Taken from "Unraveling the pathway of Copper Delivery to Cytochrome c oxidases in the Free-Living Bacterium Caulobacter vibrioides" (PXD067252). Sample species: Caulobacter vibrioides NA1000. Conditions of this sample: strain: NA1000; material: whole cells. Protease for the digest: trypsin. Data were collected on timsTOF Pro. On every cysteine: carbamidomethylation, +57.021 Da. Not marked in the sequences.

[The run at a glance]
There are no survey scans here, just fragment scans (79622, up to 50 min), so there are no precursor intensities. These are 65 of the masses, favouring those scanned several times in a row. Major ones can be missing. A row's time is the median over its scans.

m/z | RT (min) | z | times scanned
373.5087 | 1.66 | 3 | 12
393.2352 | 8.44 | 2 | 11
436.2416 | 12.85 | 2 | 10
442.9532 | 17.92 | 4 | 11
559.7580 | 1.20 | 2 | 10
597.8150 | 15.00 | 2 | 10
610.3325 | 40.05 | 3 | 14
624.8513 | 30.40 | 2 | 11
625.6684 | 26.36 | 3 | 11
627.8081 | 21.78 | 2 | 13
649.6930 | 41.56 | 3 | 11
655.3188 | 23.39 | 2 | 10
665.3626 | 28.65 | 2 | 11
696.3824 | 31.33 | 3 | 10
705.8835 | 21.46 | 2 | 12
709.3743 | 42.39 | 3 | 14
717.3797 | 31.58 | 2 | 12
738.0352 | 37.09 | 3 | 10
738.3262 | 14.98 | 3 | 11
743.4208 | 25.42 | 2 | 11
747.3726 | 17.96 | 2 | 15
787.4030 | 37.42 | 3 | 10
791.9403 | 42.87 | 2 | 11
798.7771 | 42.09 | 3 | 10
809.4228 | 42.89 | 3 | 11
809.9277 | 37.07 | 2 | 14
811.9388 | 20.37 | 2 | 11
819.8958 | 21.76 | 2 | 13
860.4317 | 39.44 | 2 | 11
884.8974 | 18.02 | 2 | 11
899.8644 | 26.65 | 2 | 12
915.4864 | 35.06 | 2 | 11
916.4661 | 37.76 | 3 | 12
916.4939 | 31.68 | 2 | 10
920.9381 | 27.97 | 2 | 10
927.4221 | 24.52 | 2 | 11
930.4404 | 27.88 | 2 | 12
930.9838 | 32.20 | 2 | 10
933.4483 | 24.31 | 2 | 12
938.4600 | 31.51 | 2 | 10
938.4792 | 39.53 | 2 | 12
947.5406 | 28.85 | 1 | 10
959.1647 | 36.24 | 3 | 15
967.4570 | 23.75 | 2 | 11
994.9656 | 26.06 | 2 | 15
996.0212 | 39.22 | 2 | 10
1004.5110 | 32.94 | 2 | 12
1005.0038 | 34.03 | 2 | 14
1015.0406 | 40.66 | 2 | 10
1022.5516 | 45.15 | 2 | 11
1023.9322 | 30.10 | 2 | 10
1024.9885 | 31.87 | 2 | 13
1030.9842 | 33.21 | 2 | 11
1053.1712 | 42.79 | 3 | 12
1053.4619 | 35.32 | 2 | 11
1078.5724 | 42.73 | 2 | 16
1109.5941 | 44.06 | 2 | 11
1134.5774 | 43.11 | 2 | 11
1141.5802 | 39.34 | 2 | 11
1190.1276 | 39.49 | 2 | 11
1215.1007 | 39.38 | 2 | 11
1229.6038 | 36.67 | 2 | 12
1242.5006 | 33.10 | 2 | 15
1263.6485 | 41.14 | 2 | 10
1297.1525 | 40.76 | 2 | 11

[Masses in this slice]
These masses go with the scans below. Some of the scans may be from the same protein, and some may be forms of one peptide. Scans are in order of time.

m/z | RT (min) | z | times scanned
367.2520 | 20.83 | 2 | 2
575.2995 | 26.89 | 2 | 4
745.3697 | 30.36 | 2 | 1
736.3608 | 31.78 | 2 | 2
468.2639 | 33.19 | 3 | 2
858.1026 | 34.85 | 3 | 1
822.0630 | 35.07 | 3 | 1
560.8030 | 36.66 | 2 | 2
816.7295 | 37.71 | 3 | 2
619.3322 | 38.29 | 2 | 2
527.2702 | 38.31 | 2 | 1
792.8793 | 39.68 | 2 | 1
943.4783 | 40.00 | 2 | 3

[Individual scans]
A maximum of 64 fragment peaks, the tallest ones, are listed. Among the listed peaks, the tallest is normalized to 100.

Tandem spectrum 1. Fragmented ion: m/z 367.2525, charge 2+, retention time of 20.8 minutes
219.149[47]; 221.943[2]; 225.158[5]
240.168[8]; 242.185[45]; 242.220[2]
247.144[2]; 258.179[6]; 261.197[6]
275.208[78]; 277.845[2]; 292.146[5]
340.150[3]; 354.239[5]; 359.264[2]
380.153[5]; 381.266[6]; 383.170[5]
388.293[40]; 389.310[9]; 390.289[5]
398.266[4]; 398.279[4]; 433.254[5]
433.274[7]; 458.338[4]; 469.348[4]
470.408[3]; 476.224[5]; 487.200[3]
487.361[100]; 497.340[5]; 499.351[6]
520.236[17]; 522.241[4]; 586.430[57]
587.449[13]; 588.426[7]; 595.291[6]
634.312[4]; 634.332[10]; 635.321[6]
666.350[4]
Putative IDs: none found

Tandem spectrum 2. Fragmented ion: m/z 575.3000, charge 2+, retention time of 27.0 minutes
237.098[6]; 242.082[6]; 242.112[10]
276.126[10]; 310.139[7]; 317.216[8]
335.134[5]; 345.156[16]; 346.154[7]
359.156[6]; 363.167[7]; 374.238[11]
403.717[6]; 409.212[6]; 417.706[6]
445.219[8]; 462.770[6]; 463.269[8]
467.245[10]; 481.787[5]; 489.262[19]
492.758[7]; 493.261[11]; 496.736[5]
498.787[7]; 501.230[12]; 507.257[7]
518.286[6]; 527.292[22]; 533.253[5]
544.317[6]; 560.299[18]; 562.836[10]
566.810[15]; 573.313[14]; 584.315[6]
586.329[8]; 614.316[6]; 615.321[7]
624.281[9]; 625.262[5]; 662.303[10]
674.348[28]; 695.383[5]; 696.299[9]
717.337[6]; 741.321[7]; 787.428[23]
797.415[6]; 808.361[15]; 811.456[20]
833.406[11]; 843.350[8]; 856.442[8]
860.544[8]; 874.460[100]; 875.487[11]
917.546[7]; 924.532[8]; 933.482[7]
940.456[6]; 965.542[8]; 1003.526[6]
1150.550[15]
Putative IDs: no reliable match

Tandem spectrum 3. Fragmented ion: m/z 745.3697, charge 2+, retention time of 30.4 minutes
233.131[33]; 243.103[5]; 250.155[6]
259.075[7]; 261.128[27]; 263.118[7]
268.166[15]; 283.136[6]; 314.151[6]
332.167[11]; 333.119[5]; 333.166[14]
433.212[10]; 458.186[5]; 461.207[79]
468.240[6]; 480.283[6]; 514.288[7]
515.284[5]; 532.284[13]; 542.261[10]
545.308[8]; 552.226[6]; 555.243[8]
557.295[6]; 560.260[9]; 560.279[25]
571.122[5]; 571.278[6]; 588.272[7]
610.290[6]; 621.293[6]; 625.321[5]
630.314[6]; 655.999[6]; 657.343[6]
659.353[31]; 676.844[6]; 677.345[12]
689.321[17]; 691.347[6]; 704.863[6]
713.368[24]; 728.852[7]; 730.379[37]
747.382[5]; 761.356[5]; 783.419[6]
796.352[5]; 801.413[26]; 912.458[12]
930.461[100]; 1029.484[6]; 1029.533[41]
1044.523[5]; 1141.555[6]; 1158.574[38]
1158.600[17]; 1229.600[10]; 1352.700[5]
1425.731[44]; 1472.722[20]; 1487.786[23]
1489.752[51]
Putative IDs:
  M(ox)LAEVEAANADLAR, 0.99
Matched peaks: 930.46: y9, 461.21: b4, 1029.53: y10, 1158.57: y11, 730.38: y7, 233.13: a2, 659.35: y6, 261.13: b2, 801.41: y8, 560.28: b5, 713.37: y7-NH3, 689.32: b6, 268.17: b3-CH4SO, 532.28: a5, 912.46: y9-H2O, 332.17: b3, 1229.60: y12, 433.21: a4, 542.26: b5-H2O, 545.31: y5, 1141.56: y11-NH3, 783.42: y8-H2O, 571.28: y11-NH3²⁺, 314.15: b3-H2O, 625.32: b6-CH4SO

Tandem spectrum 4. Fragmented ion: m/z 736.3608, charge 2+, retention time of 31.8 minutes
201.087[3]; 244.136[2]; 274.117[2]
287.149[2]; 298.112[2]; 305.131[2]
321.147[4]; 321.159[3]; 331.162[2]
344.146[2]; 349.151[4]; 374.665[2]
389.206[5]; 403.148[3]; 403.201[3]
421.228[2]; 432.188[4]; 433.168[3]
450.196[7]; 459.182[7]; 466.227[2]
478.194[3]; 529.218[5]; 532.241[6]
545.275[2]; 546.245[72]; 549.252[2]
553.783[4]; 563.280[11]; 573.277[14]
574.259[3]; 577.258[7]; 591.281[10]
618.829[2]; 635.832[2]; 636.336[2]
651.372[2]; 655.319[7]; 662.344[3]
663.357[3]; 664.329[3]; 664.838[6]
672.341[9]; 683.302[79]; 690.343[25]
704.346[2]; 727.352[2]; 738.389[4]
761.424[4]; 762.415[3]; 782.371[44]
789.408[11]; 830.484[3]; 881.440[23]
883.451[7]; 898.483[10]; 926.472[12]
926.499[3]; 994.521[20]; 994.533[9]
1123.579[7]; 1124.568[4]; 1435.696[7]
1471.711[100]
Putative IDs:
  GSGFELVVHPCNR, 0.99
Matched peaks: 1471.71: precursor, 683.30: y5, 546.25: y4, 782.37: y6, 690.34: b7, 881.44: y7, 994.52: y8, 573.28: b6-H2O, 926.47: b9, 789.41: b8, 563.28: a6, 898.48: a9, 591.28: b6, 672.34: b7-H2O, 450.20: a5, 1123.58: y9, 655.32: y11-H2O²⁺, 529.22: y4-NH3, 553.78: y9-NH3²⁺, 761.42: a8, 349.15: b4, 478.19: b5, 664.33: y11²⁺, 636.34: y10²⁺+i, 727.35: precursor-H2O²⁺, 635.83: y10²⁺

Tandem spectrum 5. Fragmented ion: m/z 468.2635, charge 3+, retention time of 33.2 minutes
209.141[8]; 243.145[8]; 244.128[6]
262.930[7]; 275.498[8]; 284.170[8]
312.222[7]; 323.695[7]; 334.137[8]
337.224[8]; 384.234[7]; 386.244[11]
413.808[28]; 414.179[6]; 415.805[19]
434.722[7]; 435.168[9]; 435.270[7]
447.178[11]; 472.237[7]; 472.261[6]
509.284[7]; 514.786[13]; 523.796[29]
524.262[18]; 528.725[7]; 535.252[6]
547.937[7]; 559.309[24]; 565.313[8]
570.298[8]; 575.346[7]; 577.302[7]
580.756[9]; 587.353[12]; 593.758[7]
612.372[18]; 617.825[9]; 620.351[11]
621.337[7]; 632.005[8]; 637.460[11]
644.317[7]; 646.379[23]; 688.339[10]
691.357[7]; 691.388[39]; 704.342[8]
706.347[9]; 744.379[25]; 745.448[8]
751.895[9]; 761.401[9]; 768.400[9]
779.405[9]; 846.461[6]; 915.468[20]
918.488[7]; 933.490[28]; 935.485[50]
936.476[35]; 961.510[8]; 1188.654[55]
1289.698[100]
Putative IDs:
  ITAALATDAFRPR, 0.99
Matched peaks: 1289.70: y12, 1188.65: y11, 523.80: y9²⁺, 933.49: y8, 744.38: y6-NH3, 559.31: y10²⁺, 646.38: y5, 915.47: y8-H2O, 514.79: y9-H2O²⁺, 761.40: y6, 323.70: y5²⁺, 575.35: y4, 244.13: int(TAA)

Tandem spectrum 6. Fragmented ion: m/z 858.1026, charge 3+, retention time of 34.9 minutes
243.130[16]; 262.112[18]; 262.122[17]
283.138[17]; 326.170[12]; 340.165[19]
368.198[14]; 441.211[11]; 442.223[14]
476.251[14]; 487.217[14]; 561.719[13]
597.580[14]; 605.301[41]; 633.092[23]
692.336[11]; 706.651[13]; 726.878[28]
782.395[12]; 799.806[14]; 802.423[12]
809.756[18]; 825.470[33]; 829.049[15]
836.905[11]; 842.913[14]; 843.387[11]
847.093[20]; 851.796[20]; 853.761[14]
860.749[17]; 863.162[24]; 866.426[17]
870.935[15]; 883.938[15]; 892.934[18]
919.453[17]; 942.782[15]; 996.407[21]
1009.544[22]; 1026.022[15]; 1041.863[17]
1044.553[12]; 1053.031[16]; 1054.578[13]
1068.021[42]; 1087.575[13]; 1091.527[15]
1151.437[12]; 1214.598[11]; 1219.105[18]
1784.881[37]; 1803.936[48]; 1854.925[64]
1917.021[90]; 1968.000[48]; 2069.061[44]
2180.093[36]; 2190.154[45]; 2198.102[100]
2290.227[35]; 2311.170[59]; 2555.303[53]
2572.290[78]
Putative IDs:
  FNIETLATTEGPHESLQHHAAIR, 0.90
Matched peaks: 2198.10: y20, 2572.29: precursor, 1854.93: y17, 2311.17: y21, 1968.00: y18, 2069.06: y19, 605.30: b5, 2180.09: y20-H2O, 726.88: y13²⁺, 919.45: y17-NH3²⁺, 262.12: b2, 870.94: b16²⁺, 883.94: y16-NH3²⁺, 1026.02: y19-H2O²⁺, 487.22: b4-NH3, 782.40: y14-H2O²⁺, 692.34: int(PHESLQ)

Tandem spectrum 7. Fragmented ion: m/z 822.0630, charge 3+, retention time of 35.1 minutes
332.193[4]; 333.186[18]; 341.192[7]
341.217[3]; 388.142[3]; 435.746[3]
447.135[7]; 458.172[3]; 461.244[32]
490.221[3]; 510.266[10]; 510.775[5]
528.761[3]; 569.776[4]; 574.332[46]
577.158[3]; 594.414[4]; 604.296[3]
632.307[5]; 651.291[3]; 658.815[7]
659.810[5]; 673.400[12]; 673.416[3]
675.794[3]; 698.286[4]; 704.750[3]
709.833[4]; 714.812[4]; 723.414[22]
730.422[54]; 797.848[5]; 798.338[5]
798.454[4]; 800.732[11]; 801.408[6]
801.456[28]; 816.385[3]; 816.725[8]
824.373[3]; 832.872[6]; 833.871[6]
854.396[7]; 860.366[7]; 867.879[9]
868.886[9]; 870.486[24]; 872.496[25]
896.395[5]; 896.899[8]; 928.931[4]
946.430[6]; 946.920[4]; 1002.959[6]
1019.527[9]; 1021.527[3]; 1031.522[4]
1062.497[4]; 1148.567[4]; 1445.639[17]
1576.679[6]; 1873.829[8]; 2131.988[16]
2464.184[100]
Putative IDs:
  SPRPTAIFCGNDEM(ox)AAGVLQSAR, 0.99
Matched peaks: 730.42: y7, 574.33: y5, 461.24: y4, 801.46: y8, 872.50: y9, 870.49: b8, 723.41: b7, 333.19: y3, 1445.64: b13, 2131.99: b20, 673.40: y6, 800.73: precursor-CH4SO³⁺, 510.27: y10²⁺, 867.88: b16²⁺, 1019.53: y10, 896.90: b17²⁺+i, 1873.83: b18-NH3, 816.73: precursor-NH3³⁺+i, 341.19: b3, 658.82: b12²⁺, 1576.68: y15-H2O, 632.31: y12²⁺, 797.85: y15²⁺, 896.40: b17²⁺, 1148.57: y11, 714.81: b13-NH3²⁺, 1062.50: y20²⁺, 816.39: precursor-NH3³⁺, 341.22: int(VLQ), 435.75: b8²⁺

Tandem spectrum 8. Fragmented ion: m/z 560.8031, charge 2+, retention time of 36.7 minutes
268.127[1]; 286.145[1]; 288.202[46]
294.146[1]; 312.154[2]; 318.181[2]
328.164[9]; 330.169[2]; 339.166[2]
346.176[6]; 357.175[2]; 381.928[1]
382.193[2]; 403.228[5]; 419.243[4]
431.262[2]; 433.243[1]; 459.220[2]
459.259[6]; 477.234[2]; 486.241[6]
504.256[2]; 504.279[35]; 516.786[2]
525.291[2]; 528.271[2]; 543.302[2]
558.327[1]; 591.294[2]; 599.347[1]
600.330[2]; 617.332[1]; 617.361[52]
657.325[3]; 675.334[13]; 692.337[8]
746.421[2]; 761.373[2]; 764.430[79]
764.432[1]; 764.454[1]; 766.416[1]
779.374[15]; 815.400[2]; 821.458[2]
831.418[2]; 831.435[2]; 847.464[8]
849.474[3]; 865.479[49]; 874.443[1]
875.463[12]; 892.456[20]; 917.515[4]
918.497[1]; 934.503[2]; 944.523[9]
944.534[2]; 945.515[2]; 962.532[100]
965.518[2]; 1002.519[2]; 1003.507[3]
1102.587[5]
Putative IDs:
  ASPTFLTDIR, 0.99
Matched peaks: 962.53: y8, 764.43: y6, 617.36: y5, 865.48: y7, 288.20: y2, 504.28: y4, 675.33: int(PTFLTD), 328.16: int(PTF-H2O), 944.52: y8-H2O, 847.46: y7-H2O, 459.26: int(PTFL), 346.18: int(PTF), 486.24: b5-H2O, 403.23: y3, 525.29: y9²⁺, 746.42: y6-H2O, 477.23: int(FLTD), 339.17: b4-H2O, 815.40: b8-H2O, 312.15: int(LTD-H2O), 945.52: y8-NH3, 357.18: b4, 330.17: int(LTD), 600.33: y5-NH3, 617.33: b6, 599.35: y5-H2O, 433.24: y7²⁺

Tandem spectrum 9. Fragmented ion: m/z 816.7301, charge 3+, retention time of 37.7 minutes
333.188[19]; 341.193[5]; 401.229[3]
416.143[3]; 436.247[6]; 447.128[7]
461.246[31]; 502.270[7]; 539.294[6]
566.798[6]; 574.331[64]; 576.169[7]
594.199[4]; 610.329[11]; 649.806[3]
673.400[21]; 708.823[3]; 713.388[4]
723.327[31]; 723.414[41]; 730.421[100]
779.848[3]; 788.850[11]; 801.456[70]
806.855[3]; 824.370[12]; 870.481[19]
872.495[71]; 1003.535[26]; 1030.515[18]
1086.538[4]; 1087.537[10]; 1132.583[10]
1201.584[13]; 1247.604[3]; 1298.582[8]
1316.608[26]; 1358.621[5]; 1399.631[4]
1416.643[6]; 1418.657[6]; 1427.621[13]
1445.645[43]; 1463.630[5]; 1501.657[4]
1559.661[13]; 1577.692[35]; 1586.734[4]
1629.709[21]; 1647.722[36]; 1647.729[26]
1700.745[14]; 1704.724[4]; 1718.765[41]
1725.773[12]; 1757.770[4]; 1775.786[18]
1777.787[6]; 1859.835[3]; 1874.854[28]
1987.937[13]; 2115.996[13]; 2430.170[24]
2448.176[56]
Compared with scan 7, the neutral mass is about 16.00 Da lighter. Recurring here: scan 7's b13, y3, y4, y5, y6, y7, y8 and y9. Shifted by that mass, divided by the ion's charge: that scan's b20 to 2116.00, y10 to 1003.54, y10²⁺ to 502.27, y11 to 1132.58.
Putative IDs:
  SPRPTAIFCGNDEMAAGVLQSAR, 0.99
Matched peaks: 730.42: y7, 872.50: y9, 801.46: y8, 574.33: y5, 2448.18: precursor, 1445.65: b13, 1718.77: b16, 723.41: b7, 1647.72: b15, 723.33: b13²⁺, 461.25: y4, 1874.85: b18, 1003.54: y10, 1316.61: b12, 1629.71: b15-H2O, 673.40: y6, 333.19: y3, 870.48: b8, 1775.79: b17, 1030.52: b9, 1700.75: b16-H2O, 1201.58: b11, 1987.94: b19, 1559.66: b14-NH3, 2116.00: b20, 1725.77: y16, 824.37: b15²⁺, 610.33: b6, 788.85: b14²⁺, 1087.54: b10, 1132.58: y11, 1298.58: b12-H2O, 502.27: y10²⁺, 447.13: int(CGND), 1418.66: y14, 566.80: y11²⁺, 539.29: b5, 341.19: b3, 713.39: y7-NH3, 1757.77: b17-H2O, 1247.60: y12, 416.14: int(GNDE), 779.85: b14-H2O²⁺, 649.81: b12-H2O²⁺, 401.23: y8²⁺

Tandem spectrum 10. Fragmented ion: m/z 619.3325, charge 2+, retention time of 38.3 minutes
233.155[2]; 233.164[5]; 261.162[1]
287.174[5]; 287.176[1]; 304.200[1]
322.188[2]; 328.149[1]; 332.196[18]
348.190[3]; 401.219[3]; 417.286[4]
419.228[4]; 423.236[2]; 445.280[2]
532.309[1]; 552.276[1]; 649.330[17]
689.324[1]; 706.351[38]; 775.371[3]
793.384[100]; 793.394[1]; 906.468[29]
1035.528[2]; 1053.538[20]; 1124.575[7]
Putative IDs:
  IAFISGPETFR, 0.99
Matched peaks: 793.38: y7, 706.35: y6, 906.47: y8, 1053.54: y9, 332.20: b3, 649.33: y5, 1124.58: y10, 233.16: int(FI-CO), 417.29: a4, 419.23: int(AFIS), 775.37: y7-H2O, 348.19: int(FIS), 423.24: y3, 1035.53: y9-H2O, 445.28: b4, 322.19: y2, 532.31: b5, 689.32: y6-NH3, 261.16: int(FI), 552.28: y4, 328.15: int(PET), 304.20: a3

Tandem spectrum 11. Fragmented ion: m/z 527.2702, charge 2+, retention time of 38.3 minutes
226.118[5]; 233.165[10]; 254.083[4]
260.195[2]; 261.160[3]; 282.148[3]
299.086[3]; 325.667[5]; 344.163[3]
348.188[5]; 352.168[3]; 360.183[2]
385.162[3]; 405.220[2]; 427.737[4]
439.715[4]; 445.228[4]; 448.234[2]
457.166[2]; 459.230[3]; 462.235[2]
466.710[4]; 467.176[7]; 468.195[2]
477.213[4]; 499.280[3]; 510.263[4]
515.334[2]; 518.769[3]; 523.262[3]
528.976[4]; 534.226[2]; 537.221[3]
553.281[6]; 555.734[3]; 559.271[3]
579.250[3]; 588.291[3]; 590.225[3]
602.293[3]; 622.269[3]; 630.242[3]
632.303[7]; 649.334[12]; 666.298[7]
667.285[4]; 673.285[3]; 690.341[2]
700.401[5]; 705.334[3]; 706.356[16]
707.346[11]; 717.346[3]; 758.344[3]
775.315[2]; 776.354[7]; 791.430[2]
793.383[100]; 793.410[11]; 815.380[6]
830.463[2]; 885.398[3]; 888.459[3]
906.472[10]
Relative to scan 10, this peptide measures about 184.12 Da lighter. Recurring here: that scan's y5, y6, y7 and y8. Shifted by that mass: that scan's b4 to 261.16 (b2 here), b5 to 348.19 (b3 here).
Putative IDs:
  FISGPETFR, 0.95
Matched peaks: 793.38: y7, 706.36: y6, 649.33: y5, 233.17: a2, 906.47: y8, 776.35: y7-NH3, 632.30: y5-NH3, 348.19: b3, 445.23: y8-NH3²⁺, 261.16: b2, 888.46: y8-H2O, 405.22: b4

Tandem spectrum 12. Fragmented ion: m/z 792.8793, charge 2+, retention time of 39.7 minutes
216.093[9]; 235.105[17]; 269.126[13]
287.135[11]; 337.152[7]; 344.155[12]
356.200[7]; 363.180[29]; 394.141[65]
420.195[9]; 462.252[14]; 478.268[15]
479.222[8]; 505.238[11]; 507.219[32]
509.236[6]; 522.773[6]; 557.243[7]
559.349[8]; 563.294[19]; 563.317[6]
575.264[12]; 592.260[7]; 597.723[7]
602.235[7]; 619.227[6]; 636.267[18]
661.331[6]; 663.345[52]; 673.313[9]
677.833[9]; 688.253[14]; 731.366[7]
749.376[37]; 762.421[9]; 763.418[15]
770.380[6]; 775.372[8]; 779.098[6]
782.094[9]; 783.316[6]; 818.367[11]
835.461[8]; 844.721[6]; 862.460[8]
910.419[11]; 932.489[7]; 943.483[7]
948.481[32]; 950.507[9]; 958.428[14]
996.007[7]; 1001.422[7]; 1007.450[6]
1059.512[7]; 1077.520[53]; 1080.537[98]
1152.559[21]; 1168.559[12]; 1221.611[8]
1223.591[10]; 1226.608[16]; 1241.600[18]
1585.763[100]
Putative IDs:
  TNAGYESLWTVGMR, 0.99
Matched peaks: 749.38: y6, 507.22: b5, 363.18: y3, 563.29: y5, 636.27: b6, 1241.60: y10, 462.25: y4, 269.13: b3-H2O, 344.16: b4, 818.37: b8-H2O, 287.14: b3, 1223.59: y10-H2O, 862.46: y7, 479.22: a5, 731.37: y6-H2O

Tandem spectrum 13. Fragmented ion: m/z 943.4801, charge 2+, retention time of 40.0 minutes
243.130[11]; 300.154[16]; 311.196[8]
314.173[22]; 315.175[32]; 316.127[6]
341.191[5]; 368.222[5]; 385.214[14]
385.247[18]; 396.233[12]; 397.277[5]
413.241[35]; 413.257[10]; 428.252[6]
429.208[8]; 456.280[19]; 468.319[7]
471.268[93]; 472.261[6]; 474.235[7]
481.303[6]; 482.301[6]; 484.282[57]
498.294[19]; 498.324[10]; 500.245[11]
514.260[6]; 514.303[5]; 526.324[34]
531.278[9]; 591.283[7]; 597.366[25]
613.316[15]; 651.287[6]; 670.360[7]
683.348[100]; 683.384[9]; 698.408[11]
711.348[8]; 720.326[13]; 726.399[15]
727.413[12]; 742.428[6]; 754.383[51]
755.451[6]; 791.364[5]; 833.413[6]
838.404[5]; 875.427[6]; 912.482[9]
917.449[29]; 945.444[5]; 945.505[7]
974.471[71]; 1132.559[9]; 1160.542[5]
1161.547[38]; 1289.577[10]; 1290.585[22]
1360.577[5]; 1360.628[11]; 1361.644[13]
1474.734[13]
Putative IDs:
  IEAVIAEWGYAPDPQAR, 0.99
Matched peaks: 683.35: y6, 471.27: y4, 974.47: y9, 754.38: y7, 413.24: b4, 526.32: b5, 917.45: y8, 597.37: b6, 314.17: b3, 385.25: a4, 300.15: int(EAV), 726.40: b7, 698.41: a7, 243.13: b2, 1360.63: y12, 1289.58: y11, 1132.56: b10, 912.48: b8, 316.13: int(EW), 1160.54: y10

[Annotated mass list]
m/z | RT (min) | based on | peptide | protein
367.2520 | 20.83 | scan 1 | unassigned | -
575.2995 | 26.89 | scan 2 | unassigned | -
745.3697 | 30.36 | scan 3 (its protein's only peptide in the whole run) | M(ox)LAEVEAANADLAR | Uncharacterized protein (A0A0H3CF35) (rests on one peptide)
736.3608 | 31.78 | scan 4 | GSGFELVVHPCNR | LacI-family transcriptional regulator (A0A0H3C7Q7)
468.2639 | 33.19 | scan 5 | ITAALATDAFRPR | uxaC
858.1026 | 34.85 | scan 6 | FNIETLATTEGPHESLQHHAAIR | uxaC
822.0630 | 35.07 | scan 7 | SPRPTAIFCGNDEM(ox)AAGVLQSAR | LacI-family transcriptional regulator (A0A0H3C7Q7)
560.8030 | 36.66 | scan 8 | ASPTFLTDIR | LacI-family transcriptional regulator (A0A0H3C7Q7)
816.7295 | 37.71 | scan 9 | SPRPTAIFCGNDEMAAGVLQSAR | LacI-family transcriptional regulator (A0A0H3C7Q7)
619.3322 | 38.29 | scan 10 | IAFISGPETFR | LacI-family transcriptional regulator (A0A0H3C7Q7)
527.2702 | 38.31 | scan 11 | FISGPETFR | LacI-family transcriptional regulator (A0A0H3C7Q7)
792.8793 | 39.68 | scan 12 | TNAGYESLWTVGMR | Family 67 glycosyl hydrolase protein (A0A0H3C783)
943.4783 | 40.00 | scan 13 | IEAVIAEWGYAPDPQAR | LacI-family transcriptional regulator (A0A0H3C7Q7)

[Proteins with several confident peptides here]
- Scans 4, 7, 8, 9, 10, 11 and 13: 6 peptides of LacI-family transcriptional regulator (CCNA_01556, A0A0H3C7Q7). These scans cover residues 59-75, 110-132, 204-214 and 260-282 of its 357 residues.
- Scans 5 and 6: 2 peptides of Uronate isomerase (uxaC, B8H5V4). These scans cover residues 143-155 and 161-183 of its 487 residues.